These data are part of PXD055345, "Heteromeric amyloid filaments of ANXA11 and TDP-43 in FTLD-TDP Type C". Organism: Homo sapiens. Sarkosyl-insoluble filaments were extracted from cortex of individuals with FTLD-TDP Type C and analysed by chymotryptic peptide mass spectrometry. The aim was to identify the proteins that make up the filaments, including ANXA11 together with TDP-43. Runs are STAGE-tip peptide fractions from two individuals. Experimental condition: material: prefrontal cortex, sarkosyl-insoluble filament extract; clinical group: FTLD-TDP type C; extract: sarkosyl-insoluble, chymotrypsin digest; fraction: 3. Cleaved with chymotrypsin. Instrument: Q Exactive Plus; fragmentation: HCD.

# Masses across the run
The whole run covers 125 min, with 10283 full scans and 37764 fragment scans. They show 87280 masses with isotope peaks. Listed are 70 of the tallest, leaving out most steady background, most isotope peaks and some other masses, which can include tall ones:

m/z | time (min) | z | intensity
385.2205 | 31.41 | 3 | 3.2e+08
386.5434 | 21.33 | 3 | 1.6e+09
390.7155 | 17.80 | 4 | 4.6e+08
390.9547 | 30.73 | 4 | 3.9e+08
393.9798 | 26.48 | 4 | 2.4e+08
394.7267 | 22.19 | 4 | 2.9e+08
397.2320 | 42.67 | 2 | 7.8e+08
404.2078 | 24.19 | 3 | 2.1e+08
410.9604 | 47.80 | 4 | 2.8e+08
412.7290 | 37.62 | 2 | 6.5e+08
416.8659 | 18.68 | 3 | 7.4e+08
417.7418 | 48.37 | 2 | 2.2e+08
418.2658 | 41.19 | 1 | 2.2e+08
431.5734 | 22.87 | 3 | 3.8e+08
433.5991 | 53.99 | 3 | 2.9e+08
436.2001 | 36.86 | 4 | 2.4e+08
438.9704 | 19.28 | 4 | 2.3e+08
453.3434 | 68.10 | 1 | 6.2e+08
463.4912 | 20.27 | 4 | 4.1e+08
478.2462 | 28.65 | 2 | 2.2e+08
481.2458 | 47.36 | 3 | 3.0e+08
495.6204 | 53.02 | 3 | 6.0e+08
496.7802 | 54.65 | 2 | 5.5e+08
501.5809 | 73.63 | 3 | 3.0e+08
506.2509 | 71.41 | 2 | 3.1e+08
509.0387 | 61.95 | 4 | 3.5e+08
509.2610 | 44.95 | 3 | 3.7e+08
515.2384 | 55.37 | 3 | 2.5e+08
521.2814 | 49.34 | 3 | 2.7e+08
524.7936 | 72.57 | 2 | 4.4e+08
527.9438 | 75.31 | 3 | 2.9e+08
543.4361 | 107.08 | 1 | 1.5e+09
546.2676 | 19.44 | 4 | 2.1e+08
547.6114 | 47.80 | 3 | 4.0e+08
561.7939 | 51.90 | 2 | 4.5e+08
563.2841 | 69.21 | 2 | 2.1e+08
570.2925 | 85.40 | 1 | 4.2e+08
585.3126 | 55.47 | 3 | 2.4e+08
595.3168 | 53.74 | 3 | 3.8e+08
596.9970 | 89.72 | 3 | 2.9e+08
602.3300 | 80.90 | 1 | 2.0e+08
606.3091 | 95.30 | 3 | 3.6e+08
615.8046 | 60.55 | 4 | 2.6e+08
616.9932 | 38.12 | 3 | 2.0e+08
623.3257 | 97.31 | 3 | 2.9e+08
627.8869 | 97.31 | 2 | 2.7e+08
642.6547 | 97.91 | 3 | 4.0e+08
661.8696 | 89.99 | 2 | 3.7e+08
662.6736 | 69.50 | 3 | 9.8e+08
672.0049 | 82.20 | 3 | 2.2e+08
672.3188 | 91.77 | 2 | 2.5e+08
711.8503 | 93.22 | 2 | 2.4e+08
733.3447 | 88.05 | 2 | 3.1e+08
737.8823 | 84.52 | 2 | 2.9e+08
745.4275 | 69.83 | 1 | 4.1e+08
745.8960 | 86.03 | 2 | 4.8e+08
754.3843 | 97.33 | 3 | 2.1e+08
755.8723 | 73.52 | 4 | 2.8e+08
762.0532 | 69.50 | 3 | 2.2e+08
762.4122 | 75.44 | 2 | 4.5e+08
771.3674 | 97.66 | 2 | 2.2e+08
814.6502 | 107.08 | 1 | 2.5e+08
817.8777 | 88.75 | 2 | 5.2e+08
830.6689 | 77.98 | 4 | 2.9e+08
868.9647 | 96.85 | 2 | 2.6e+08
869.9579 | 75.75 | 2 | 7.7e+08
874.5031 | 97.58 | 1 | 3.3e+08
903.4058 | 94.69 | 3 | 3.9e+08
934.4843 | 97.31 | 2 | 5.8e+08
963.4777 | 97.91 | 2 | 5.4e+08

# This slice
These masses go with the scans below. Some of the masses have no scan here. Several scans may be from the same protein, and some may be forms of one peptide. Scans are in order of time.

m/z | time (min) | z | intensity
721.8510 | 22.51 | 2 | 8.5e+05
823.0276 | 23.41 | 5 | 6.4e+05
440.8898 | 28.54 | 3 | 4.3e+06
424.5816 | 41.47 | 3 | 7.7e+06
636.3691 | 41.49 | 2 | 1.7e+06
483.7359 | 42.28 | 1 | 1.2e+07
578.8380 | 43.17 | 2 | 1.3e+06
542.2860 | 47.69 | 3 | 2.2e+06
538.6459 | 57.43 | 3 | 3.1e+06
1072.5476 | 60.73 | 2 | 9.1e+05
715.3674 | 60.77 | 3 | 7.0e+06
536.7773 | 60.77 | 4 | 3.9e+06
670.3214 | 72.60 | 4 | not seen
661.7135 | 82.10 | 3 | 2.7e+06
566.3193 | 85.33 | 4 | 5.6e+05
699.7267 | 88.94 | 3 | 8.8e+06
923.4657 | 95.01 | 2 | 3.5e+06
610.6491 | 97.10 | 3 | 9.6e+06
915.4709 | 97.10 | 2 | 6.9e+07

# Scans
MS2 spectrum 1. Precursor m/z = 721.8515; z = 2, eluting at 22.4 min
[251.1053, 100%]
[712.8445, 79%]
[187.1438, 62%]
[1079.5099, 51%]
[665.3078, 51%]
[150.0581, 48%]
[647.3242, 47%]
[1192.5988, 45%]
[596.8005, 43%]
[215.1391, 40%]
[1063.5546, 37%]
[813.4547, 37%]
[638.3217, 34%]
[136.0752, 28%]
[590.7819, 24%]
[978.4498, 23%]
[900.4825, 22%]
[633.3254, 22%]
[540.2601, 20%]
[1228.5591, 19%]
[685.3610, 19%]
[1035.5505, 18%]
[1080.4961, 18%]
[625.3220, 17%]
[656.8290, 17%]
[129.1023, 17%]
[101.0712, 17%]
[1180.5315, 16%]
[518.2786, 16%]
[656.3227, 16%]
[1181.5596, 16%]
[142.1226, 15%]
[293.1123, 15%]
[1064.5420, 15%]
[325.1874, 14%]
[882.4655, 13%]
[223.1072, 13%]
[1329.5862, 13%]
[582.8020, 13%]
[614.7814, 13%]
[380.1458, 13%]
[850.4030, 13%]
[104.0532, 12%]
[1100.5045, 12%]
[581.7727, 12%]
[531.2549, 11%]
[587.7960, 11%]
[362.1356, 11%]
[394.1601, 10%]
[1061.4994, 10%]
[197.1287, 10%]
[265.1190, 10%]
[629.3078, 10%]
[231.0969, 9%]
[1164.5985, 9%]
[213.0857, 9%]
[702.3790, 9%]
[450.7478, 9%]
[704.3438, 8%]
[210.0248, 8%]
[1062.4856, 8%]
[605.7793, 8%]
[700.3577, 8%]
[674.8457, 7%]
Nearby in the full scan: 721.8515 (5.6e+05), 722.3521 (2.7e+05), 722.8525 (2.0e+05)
Putative peptide: ITQARDKSYETM
ID confidence: secure, 99%
Could also be: none
Peak annotations: Imm-Q 101.0712 | Imm-M 104.0532 | Imm-Y 136.0752 | y1 150.0581 | a2 187.1438 | b2-H2O 197.1287 | internal ET-H2O 213.0857 | b2 215.1391 | internal ET 231.0969 | y2 251.1053 | internal YE-CO 265.1190 | internal YE 293.1123 | b3-H2O 325.1874 | y3-H2O 362.1356 | y3 380.1458 | internal YET 394.1601 | b8++ 450.7478 | b10-H2O++ 587.7960 | b10++ 596.8005 | y10-H2O++ 605.7793 | y10++ 614.7814 | b11-H2O++ 638.3217 | b11++ 647.3242 | y11++ 665.3078 | b6 685.3610 | p-H2O++ 712.8445 | b7 813.4547 | b8 900.4825 | a9 1035.5505 | b9 1063.5546 | y9 1100.5045 | a10 1164.5985 | b10 1192.5988 | y10 1228.5591

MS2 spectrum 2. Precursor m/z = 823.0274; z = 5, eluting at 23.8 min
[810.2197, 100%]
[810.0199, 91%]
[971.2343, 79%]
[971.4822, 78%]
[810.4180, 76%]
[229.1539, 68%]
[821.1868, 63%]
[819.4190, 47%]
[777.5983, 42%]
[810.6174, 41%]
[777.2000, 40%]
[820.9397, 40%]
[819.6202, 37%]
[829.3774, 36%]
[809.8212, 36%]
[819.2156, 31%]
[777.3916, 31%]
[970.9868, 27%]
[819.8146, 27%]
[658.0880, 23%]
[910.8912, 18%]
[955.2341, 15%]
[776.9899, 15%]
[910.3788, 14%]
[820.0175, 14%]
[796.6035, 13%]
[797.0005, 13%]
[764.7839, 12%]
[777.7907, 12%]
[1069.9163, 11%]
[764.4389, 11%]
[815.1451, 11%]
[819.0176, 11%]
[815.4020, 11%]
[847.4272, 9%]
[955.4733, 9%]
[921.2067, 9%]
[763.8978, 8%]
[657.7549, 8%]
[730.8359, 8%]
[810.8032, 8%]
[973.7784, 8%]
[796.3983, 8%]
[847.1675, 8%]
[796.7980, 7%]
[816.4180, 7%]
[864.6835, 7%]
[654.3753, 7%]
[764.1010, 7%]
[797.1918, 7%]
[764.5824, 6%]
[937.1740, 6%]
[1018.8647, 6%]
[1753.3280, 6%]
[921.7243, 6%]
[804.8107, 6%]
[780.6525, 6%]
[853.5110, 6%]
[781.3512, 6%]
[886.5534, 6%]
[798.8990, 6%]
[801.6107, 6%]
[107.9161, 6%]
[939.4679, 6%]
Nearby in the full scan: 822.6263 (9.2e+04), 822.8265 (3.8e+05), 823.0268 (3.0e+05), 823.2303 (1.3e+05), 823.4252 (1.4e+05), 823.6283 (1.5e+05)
Putative peptide: RSSTNPADSRTEASEDDM(ox)GDKAPKRAKPIKKAPKAEPL with an M+2 precursor
ID confidence: uncertain, 60%
Could also be: anything else (uncertain, 40%)
Peak annotations: y2 229.1539 | y6 654.3753 | y18+++ 657.7549 | y18+++ isotope 658.0880 | b14++ 730.8359 | p-CH4SO^5 809.8212 | p-CH4SO^5 isotope 810.0199 | p-CH4SO^5 2nd isotope 810.2197 | p-CH4SO^5 3rd isotope 810.4180 | p-H2O^5 819.0176 | p-NH3^5 819.2156 | p-NH3^5 isotope 819.4190 | p-NH3^5 2nd isotope 819.6202 | p-NH3^5 3rd isotope 819.8146 | b8 829.3774 | y8 853.5110 | y16++ 886.5534 | b17++ 910.3788 | b20++ 1069.9163

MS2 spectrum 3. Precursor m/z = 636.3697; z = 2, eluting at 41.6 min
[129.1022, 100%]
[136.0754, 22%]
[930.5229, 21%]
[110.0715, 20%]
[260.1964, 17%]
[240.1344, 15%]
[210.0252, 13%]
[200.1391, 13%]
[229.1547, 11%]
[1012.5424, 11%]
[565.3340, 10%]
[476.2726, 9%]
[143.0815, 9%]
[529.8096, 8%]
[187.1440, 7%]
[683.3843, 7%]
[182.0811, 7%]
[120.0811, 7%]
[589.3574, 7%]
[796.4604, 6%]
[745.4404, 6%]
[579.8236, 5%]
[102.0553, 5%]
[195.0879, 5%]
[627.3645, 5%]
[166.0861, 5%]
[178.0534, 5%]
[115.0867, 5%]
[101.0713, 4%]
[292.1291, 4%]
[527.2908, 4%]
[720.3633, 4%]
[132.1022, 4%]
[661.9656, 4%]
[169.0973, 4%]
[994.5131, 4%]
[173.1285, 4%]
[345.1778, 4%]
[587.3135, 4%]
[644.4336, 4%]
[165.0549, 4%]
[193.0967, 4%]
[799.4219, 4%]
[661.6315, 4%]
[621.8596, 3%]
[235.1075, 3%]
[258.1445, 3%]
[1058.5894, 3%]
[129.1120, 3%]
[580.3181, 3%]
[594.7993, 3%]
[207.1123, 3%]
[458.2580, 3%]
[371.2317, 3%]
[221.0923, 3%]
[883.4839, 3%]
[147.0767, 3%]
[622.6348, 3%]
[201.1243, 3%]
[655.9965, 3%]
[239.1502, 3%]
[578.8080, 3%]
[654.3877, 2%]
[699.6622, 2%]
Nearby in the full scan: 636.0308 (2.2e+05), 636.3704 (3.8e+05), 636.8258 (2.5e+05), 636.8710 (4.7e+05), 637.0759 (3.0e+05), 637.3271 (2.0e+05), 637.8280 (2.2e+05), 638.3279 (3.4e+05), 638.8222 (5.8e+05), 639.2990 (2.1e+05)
Putative peptide: AAAKGQGVLSEKL
ID confidence: secure, 99%
Could also be: none
Peak annotations: Imm-Q 101.0713 | Imm-E 102.0553 | a2 115.0867 | y1 132.1022 | b2 143.0815 | y2 260.1964 | internal SEK 345.1778 | y3-H2O 371.2317 | y4-H2O 458.2580 | y4 476.2726 | b6 527.2908 | y10++ 529.8096 | y11++ 565.3340 | y5 589.3574 | p-H2O++ 627.3645 | b8 683.3843 | y7 745.4404 | b9 796.4604 | b10 883.4839 | y9 930.5229 | b11-H2O 994.5131 | b11 1012.5424

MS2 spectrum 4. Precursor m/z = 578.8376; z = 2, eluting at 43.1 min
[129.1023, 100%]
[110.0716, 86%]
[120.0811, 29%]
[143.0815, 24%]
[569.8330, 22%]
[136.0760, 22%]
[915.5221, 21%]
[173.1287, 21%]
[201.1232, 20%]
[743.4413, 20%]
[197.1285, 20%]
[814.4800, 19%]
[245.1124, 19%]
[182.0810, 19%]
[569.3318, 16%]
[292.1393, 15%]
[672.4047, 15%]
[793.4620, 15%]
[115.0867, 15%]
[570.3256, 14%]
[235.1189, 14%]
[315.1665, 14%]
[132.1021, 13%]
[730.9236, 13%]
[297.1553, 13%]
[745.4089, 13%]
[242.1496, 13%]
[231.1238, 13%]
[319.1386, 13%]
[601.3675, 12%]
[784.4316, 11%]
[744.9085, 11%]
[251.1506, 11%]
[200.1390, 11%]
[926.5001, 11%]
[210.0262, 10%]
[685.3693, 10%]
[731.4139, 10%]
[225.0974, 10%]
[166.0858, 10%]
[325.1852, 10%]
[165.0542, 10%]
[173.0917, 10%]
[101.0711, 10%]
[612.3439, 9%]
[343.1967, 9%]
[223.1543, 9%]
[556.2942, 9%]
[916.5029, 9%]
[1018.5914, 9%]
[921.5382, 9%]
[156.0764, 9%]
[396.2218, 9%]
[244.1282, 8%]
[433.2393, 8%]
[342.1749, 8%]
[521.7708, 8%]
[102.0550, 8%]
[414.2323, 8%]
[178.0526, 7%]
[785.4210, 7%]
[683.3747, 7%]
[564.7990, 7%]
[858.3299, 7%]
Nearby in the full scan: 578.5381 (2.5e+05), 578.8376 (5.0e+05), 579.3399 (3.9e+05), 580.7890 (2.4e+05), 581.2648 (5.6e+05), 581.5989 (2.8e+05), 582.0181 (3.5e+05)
Putative peptide: AAVTAAAKGQGVL
ID confidence: secure, 99%
Could also be: none
Peak annotations: Imm-Q 101.0711 | a2 115.0867 | y1 132.1021 | b2 143.0815 | b3 242.1496 | internal TAA 244.1282 | internal TAAA 315.1665 | b4-H2O 325.1852 | internal GQGV 342.1749 | b4 343.1967 | b5-H2O 396.2218 | b5 414.2323 | p-H2O++ 569.8330 | p-NH3++ 570.3256 | y6 601.3675 | y7 672.4047 | y8 743.4413 | y9 814.4800 | y10 915.5221 | b11 926.5001

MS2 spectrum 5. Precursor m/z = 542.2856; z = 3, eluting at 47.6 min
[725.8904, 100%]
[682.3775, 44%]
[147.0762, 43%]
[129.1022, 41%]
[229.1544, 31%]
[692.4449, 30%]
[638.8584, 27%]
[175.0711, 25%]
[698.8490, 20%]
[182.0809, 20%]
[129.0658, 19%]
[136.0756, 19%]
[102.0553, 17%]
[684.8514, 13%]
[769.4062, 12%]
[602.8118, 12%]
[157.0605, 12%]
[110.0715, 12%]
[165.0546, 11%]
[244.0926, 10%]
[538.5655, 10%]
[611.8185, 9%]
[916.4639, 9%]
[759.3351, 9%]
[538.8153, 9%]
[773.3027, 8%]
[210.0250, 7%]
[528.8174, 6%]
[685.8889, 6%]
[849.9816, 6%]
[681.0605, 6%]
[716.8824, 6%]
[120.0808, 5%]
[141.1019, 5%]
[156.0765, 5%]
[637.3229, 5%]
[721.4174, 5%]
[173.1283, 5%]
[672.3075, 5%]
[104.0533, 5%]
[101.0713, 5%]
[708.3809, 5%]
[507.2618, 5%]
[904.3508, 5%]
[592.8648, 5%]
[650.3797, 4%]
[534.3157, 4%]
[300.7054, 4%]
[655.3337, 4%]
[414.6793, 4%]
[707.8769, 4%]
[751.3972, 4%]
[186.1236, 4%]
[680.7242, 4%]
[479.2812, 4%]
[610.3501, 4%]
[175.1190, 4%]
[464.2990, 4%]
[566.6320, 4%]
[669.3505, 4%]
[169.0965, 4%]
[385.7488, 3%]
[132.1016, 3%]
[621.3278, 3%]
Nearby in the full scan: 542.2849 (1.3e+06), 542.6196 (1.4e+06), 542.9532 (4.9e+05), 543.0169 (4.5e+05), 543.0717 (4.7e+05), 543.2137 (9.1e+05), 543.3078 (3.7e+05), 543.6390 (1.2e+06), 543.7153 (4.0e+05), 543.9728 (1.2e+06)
Putative peptide: SSSSGGRGGAEPRPLPL
ID confidence: secure, 99%
Could also be: none
Peak annotations: internal GA-CO 101.0713 | Imm-E 102.0553 | internal GA 129.0658 | y1 132.1016 | a2 147.0762 | b2-H2O 157.0605 | b2 175.0711 | y2 229.1544 | b3-H2O 244.0926 | internal PRPL 464.2990 | y12++ 610.3501 | y13++ 638.8584 | y14++ 682.3775 | y6 692.4449 | b15++ 698.8490 | y15-H2O++ 716.8824 | y15++ 725.8904 | y16++ 769.4062

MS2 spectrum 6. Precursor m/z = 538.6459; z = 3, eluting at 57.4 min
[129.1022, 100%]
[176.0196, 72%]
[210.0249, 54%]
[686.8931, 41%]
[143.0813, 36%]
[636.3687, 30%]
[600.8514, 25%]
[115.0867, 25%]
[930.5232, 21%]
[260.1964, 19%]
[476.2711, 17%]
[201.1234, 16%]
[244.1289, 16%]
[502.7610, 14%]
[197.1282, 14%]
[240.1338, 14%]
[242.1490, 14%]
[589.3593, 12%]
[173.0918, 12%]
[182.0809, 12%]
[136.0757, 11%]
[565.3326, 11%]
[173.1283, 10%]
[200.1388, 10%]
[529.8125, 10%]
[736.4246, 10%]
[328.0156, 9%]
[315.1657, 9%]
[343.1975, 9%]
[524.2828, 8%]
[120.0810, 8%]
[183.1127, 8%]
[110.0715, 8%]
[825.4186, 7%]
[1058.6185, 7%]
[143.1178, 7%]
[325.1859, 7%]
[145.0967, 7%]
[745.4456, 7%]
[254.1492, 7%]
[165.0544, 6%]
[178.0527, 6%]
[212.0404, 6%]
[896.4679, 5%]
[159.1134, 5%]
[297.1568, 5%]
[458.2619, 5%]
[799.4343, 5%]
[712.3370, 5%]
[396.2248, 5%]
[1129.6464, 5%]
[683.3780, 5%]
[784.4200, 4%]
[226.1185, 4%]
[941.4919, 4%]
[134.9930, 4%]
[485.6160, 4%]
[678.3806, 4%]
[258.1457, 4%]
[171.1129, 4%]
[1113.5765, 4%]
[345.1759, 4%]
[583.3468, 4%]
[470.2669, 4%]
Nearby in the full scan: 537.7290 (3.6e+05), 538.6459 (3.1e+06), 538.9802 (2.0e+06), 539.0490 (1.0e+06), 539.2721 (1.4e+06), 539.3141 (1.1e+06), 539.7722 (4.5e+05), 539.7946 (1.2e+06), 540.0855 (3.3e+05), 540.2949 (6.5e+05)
Relative to scan 3, the neutral mass is about 342.19 Da heavier. The peaks in common include that scan's b2, y2, y4, y5, y7, y9, y10++ and y11++.
Putative peptide: AAVTAAAKGQGVLSEKL
ID confidence: secure, 99%
Could also be: none
Peak annotations: a2 115.0867 | b2 143.0813 | internal TAA-H2O 226.1185 | b3 242.1490 | internal TAA 244.1289 | y2 260.1964 | internal TAAA 315.1657 | b4-H2O 325.1859 | b4 343.1975 | internal SEK 345.1759 | b5-H2O 396.2248 | y4-H2O 458.2619 | y4 476.2711 | y10++ 529.8125 | y11++ 565.3326 | y5 589.3593 | y12++ 600.8514 | y13++ 636.3687 | y14-NH3++ 678.3806 | y14++ 686.8931 | y15++ 736.4246 | y7 745.4456 | y9 930.5232 | y10 1058.6185 | y11 1129.6464

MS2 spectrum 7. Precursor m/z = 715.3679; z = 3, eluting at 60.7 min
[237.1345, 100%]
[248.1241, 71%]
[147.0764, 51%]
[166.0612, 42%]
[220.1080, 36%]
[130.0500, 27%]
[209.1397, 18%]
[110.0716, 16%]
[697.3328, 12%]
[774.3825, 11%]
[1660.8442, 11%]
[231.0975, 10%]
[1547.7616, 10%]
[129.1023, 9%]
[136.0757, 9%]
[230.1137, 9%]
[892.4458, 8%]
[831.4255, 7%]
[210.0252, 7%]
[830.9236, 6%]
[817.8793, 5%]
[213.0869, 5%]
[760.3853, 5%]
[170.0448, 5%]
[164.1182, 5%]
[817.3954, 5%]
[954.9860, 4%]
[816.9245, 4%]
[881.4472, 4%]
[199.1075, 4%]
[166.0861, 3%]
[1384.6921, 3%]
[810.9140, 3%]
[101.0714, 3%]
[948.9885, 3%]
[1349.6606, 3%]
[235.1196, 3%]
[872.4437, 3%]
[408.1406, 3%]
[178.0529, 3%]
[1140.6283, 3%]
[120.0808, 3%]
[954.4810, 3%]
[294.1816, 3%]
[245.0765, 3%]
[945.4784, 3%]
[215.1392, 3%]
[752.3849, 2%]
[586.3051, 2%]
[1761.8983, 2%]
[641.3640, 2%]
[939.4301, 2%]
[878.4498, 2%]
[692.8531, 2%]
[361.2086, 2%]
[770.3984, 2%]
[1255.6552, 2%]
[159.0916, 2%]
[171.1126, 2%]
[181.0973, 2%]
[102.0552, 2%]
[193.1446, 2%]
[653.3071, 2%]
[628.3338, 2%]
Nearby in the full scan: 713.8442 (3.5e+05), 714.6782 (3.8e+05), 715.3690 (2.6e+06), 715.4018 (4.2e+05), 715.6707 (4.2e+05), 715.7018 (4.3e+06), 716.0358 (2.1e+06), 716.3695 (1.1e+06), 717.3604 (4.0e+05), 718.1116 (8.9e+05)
Putative peptide: VHPTLSNKEKEIDEYITQ
ID confidence: probable, 90%
Could also be: none
Peak annotations: Imm-Q 101.0714 | Imm-E 102.0552 | Imm-H 110.0716 | y1-NH3 130.0500 | Imm-Y 136.0757 | y1 147.0764 | internal PT-CO 171.1126 | internal PT-H2O 181.0973 | internal PT 199.1075 | a2 209.1397 | internal TL 215.1392 | y2-H2O 230.1137 | y2-NH3 231.0975 | internal HP 235.1196 | b2 237.1345 | internal DE 245.0765 | y2 248.1241 | y3 361.2086 | internal DEY 408.1406 | internal PTLSNK 641.3640 | b14++ 810.9140 | b15++ 892.4458 | y16-H2O++ 945.4784 | b16++ 948.9885 | y16++ 954.4810 | y16++ isotope 954.9860

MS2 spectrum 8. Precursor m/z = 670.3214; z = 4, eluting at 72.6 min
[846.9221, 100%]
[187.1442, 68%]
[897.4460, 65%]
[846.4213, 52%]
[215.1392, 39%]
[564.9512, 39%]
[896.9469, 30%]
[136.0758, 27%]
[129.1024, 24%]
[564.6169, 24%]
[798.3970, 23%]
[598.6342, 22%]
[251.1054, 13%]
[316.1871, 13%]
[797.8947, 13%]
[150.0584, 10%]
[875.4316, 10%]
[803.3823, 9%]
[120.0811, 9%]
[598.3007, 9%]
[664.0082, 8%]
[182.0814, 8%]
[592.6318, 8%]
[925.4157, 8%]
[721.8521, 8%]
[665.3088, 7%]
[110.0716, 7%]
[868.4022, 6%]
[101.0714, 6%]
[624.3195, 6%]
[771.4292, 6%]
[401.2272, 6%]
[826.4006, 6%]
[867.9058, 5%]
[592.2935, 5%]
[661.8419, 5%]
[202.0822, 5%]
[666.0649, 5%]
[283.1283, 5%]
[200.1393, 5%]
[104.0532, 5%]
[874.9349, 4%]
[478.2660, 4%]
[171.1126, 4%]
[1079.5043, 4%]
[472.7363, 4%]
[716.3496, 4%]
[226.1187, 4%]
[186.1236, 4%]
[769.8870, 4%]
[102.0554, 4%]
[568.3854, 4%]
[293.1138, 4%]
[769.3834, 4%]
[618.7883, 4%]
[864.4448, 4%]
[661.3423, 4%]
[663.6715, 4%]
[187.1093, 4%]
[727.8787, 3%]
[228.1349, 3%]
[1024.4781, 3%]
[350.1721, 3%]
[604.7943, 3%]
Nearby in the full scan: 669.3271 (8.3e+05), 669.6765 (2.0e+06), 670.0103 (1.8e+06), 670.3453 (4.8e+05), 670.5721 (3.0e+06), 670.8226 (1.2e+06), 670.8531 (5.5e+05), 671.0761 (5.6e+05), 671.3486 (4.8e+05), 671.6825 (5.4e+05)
Relative to scan 1, this peptide measures about 1235.57 Da heavier. Shared peaks include that scan's y1, y2 and y11++.
Putative peptide: SNKEKEIDEYITQARDKSYETM
ID confidence: probable, 90%
Could also be: none
Peak annotations: Imm-Q 101.0714 | Imm-E 102.0554 | Imm-M 104.0532 | Imm-Y 136.0758 | y1 150.0584 | b2 202.0822 | y2 251.1054 | b6-NH3++ 350.1721 | b8++ 472.7363 | b10++ 618.7883 | y11++ 665.3088 | p-NH3++++ 666.0649 | b6 716.3496 | y12++ 721.8521 | y13++ 803.3823 | y20+++ 826.4006 | y14++ 867.9058 | y14++ isotope 868.4022 | y15++ 925.4157

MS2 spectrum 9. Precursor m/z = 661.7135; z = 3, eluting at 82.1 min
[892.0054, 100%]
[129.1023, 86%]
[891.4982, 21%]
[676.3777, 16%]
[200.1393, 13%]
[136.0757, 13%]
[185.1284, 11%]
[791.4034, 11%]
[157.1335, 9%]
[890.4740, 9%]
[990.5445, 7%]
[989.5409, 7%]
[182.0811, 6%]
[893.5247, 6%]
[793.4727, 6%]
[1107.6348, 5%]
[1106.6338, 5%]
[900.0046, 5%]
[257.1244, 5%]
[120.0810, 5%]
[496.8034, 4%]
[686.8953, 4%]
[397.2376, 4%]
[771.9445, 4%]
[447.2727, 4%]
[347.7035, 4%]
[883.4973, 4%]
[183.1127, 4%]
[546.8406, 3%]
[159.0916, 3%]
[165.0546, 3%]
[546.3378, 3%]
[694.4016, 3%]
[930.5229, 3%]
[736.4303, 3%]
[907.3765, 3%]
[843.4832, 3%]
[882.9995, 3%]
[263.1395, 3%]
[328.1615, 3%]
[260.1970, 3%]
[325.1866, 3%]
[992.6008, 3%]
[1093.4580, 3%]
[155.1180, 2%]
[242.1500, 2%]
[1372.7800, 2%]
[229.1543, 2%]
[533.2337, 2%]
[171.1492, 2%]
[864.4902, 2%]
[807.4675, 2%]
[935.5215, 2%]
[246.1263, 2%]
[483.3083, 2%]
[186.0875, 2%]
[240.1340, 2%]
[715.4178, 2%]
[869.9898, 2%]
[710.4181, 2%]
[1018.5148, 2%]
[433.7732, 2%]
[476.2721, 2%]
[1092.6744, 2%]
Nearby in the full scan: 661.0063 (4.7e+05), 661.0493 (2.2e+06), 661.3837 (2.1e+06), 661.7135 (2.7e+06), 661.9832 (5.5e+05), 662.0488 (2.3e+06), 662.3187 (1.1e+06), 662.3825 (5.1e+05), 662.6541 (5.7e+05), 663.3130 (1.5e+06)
Compared with scan 6, the neutral mass is about 369.20 Da heavier. The peaks in common include scan 6's y2, y4, y9, y14++ and y15++.
Putative peptide: LAANAAVTAAAKGQGVLSEKL
ID confidence: secure, 99%
Could also be: none
Peak annotations: a2 157.1335 | b2 185.1284 | y2 260.1970 | y4 476.2721 | y14++ 686.8953 | y15++ 736.4303 | y16++ 771.9445 | y17++ 807.4675 | y18++ 864.4902 | y19-NH3++ 891.4982 | y19++ 900.0046 | y9 930.5229 | y20++ 935.5215 | y14 1372.7800

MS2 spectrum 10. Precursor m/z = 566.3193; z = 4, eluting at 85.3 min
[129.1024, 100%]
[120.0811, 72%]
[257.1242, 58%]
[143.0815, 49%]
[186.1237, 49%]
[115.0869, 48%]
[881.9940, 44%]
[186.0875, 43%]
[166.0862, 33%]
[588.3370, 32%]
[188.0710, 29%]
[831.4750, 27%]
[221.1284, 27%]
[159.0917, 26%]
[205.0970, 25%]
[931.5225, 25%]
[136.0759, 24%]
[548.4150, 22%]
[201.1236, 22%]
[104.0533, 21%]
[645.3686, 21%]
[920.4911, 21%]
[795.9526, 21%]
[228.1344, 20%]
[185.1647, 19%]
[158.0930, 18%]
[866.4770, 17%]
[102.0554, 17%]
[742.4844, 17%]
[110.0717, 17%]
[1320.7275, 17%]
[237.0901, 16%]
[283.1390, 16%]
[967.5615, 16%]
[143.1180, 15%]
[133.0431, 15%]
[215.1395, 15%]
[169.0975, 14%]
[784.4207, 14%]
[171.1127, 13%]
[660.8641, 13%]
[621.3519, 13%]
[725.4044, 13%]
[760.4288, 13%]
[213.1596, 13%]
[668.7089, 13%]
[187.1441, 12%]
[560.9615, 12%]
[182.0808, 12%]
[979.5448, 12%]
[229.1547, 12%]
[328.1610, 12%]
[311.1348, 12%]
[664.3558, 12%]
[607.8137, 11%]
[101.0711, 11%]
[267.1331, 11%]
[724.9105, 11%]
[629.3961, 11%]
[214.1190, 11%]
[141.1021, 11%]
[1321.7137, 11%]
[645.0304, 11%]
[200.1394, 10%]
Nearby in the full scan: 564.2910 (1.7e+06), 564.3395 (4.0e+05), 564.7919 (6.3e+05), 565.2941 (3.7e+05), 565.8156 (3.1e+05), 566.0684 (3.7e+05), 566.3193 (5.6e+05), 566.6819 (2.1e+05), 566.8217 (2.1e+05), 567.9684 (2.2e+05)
Putative peptide: AANAAVTAAAKGQGVLSEKLRSF with an M+2 precursor
ID confidence: secure, 99%
Could also be: none
Peak annotations: Imm-Q 101.0711 | Imm-E 102.0554 | a2 115.0869 | Imm-F 120.0811 | b2 143.0815 | y1 166.0862 | internal AAA 214.1190 | b3 257.1242 | b4-NH3 311.1348 | b4 328.1610 | y17+++ 588.3370 | y18+++ 621.3519 | y19+++ 645.0304 | y19+++ isotope 645.3686 | y12++ 660.8641 | y20+++ 668.7089 | y13++ 724.9105 | y14++ 760.4288 | y15++ 795.9526 | y16++ 831.4750 | y7 866.4770 | y17++ 881.9940 | y18++ 931.5225 | y8 979.5448 | y12 1320.7275

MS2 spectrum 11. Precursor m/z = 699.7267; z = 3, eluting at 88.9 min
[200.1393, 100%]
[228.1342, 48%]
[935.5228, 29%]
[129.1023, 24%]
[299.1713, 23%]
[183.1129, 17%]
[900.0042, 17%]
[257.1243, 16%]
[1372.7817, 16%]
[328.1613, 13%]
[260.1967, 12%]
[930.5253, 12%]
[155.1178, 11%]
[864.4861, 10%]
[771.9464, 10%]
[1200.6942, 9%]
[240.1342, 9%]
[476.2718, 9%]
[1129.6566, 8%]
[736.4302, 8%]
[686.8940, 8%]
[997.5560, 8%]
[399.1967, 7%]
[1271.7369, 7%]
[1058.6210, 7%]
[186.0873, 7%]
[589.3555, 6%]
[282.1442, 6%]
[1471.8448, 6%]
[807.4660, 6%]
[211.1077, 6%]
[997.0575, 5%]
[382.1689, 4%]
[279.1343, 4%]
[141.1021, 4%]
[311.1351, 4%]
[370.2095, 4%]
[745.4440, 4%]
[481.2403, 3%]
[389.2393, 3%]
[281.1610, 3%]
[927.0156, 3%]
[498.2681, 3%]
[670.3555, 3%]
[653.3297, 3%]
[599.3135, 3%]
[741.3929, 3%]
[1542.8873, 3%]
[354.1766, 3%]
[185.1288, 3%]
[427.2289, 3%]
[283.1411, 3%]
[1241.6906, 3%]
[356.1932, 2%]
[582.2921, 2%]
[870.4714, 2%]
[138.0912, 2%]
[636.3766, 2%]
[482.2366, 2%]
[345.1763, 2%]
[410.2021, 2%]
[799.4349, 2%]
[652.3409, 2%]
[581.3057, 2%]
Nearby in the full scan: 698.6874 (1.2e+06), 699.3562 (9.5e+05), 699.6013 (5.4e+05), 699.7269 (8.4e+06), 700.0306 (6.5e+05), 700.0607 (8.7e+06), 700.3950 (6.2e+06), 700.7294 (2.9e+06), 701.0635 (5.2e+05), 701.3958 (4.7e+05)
Against scan 9, this peptide measures about 114.04 Da heavier. Recurring here: scan 9's y14, y14++, y15++, y16++, y17++, y18++, y19++ and y20++. Moved by the same mass: that scan's b2 to 299.1713 (b3 here).
Putative peptide: NLAANAAVTAAAKGQGVLSEKL
ID confidence: secure, 99%
Could also be: none
Peak annotations: internal LA 185.1288 | internal AN 186.0873 | a2 200.1393 | b2-NH3 211.1077 | b2 228.1342 | internal AAN 257.1243 | y2 260.1967 | b3-H2O 281.1610 | b3-NH3 282.1442 | b3 299.1713 | internal AANA 328.1613 | internal SEK 345.1763 | internal NAAV 356.1932 | b4 370.2095 | y3 389.2393 | y4 476.2718 | y5 589.3555 | y14++ 686.8940 | y15++ 736.4302 | y7 745.4440 | y16++ 771.9464 | y17++ 807.4660 | y18++ 864.4861 | y19++ 900.0042 | y20-NH3++ 927.0156 | y9 930.5253 | y20++ 935.5228 | y10 1058.6210 | y11 1129.6566 | y12 1200.6942 | y13 1271.7369 | y14 1372.7817 | y15 1471.8448 | y16 1542.8873

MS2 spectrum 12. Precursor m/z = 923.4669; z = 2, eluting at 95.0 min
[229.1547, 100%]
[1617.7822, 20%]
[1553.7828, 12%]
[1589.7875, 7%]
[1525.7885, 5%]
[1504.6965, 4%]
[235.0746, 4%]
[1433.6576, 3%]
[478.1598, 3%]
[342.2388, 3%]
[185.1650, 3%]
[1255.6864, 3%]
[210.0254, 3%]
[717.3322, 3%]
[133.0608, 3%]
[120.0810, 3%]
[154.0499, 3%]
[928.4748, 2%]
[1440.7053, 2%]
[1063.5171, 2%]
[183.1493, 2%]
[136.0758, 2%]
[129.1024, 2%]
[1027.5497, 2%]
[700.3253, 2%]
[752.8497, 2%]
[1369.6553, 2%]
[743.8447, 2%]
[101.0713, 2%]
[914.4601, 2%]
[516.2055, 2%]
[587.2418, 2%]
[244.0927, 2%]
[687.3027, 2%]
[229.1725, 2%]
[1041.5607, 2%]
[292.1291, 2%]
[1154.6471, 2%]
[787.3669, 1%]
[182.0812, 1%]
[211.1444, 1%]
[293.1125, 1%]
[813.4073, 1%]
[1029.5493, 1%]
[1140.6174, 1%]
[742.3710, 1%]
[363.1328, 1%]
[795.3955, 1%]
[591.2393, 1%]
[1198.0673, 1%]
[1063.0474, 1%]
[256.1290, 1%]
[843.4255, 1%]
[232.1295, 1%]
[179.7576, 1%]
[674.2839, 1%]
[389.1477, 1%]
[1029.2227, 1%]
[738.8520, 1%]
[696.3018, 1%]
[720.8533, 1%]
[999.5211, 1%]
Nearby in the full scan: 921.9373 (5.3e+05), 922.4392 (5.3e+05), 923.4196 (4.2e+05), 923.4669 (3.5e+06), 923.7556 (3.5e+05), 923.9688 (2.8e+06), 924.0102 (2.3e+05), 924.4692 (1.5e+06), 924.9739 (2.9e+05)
Putative peptide: SM(ox)QDLTLIRDEDALPL
ID confidence: secure, 99%
Could also be: none
Peak annotations: Imm-Q 101.0713 | y2-H2O 211.1444 | y2 229.1547 | b2 235.0746 | internal QD 244.0927 | y3 342.2388 | b3 363.1328 | b4 478.1598 | internal RDED 516.2055 | b5 591.2393 | b6-H2O 674.2839 | b12++ 717.3322 | b13-H2O++ 743.8447 | b13++ 752.8497 | b7-H2O 787.3669 | p-H2O++ 914.4601 | y8 928.4748 | y9 1041.5607 | y10 1154.6471 | y11 1255.6864 | b12-CH4SO 1369.6553 | b12 1433.6576 | b13-CH4SO 1440.7053 | b13 1504.6965 | b14-CH4SO 1553.7828 | a14 1589.7875 | b14 1617.7822

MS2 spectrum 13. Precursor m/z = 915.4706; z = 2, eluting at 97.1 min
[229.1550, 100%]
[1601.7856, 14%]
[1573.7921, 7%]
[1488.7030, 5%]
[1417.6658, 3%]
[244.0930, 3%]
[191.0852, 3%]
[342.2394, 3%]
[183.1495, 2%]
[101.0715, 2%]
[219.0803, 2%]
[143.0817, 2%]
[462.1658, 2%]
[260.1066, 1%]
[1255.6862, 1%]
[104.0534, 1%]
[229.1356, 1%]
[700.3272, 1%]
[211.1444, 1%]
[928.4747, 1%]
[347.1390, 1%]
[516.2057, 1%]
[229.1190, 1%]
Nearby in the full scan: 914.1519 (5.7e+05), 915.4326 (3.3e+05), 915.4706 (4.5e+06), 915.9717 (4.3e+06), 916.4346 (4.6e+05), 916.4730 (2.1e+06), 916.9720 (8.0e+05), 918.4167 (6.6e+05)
Against scan 12, the neutral mass is about 15.99 Da lighter. Recurring here: that scan's y2, y3, y8 and y11. Shifted by that mass: that scan's b2 to 219.0803, b3 to 347.1390, b4 to 462.1658, b12 to 1417.6658, b13 to 1488.7030.
Putative peptide: SMQDLTLIRDEDALPL
ID confidence: secure, 99%
Could also be: none
Peak annotations: Imm-Q 101.0715 | Imm-M 104.0534 | a2 191.0852 | y2-H2O 211.1444 | b2 219.0803 | internal DL 229.1190 | y2 229.1550 | internal QD 244.0930 | internal MQ 260.1066 | y3 342.2394 | b3 347.1390 | b4 462.1658 | internal RDED 516.2057 | b12-H2O++ 700.3272 | y8 928.4747 | y11 1255.6862 | b12 1417.6658 | b13 1488.7030 | a14 1573.7921 | b14 1601.7856

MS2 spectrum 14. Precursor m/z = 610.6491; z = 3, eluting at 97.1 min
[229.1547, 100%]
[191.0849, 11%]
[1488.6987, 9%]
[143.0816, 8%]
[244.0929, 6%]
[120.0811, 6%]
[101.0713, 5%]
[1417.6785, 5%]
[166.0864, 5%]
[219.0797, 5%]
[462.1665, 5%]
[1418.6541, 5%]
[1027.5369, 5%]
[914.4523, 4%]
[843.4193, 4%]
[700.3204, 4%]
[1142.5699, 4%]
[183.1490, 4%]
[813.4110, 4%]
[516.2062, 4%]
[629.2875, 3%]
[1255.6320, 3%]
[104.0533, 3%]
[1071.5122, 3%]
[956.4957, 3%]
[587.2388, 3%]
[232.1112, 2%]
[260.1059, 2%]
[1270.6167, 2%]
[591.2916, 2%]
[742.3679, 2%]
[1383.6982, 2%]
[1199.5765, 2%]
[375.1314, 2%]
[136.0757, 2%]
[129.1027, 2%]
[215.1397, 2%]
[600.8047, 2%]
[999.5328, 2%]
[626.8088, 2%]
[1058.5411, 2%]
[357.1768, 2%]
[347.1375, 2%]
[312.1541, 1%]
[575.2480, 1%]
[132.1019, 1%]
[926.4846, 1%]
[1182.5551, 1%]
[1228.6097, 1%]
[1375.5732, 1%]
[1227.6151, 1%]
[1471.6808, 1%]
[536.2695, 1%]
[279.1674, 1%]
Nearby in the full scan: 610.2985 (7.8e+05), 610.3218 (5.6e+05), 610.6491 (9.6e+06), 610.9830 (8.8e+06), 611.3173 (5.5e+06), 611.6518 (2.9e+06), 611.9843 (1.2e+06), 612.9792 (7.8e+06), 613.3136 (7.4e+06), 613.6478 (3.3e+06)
Same neutral mass as scan 13, in a different charge state and at about the same time. Recurring here: scan 13's b2, b3, b4, b13 and y2.
Putative peptide: SMQDLTLIRDEDALPL
ID confidence: secure, 99%
Could also be: none
Peak annotations: Imm-Q 101.0713 | Imm-M 104.0533 | y1 132.1019 | a2 191.0849 | internal LT 215.1397 | b2 219.0797 | y2 229.1547 | internal MQ-CO 232.1112 | internal QD 244.0929 | internal MQ 260.1059 | b3 347.1375 | internal QDL 357.1768 | internal MQD 375.1314 | b4 462.1665 | internal RDED 516.2062 | b5 575.2480 | b13-NH3 1471.6808 | b13 1488.6987

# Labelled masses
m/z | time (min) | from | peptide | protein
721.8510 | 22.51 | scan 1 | ITQARDKSYETM | REEP2 (or a close relative)
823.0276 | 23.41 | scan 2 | RSSTNPADSRTEASEDDM(ox)GDKAPKRAKPIKKAPKAEPL with an M+2 precursor (uncertain) | REEP2 (or a close relative), if the peptide is right
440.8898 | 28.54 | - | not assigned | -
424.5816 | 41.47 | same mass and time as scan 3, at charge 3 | AAAKGQGVLSEKL | REEP2
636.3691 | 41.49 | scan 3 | AAAKGQGVLSEKL | REEP2
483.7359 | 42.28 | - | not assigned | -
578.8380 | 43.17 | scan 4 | AAVTAAAKGQGVL | REEP2
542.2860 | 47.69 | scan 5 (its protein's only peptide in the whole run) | SSSSGGRGGAEPRPLPL | ABHD11 (rests on one peptide)
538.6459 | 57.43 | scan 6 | AAVTAAAKGQGVLSEKL | REEP2
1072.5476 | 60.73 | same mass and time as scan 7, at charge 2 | VHPTLSNKEKEIDEYITQ | REEP2 (or a close relative)
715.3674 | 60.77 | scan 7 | VHPTLSNKEKEIDEYITQ | REEP2 (or a close relative)
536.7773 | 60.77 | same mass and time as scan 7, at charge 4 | VHPTLSNKEKEIDEYITQ | REEP2 (or a close relative)
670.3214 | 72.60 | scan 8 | SNKEKEIDEYITQARDKSYETM | REEP2 (or a close relative)
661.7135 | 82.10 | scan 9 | LAANAAVTAAAKGQGVLSEKL | REEP2
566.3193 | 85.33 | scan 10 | AANAAVTAAAKGQGVLSEKLRSF with an M+2 precursor | REEP2
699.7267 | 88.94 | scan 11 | NLAANAAVTAAAKGQGVLSEKL | REEP2
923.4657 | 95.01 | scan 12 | SM(ox)QDLTLIRDEDALPL | REEP2 (or a close relative)
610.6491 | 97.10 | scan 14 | SMQDLTLIRDEDALPL | REEP2 (or a close relative)
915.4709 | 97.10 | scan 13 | SMQDLTLIRDEDALPL | REEP2 (or a close relative)

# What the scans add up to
- Scans 1, 3, 4, 6, 7, 8, 9, 10, 11, 12, 13 and 14: 10 peptides of Isoform 2 of Receptor expression-enhancing protein 2 (REEP2, Q9BRK0-2). These scans cover residues 92-118 and 127-167 of its 254 residues. 4 of the peptides could also come from a close relative. Scan 2 may belong here too.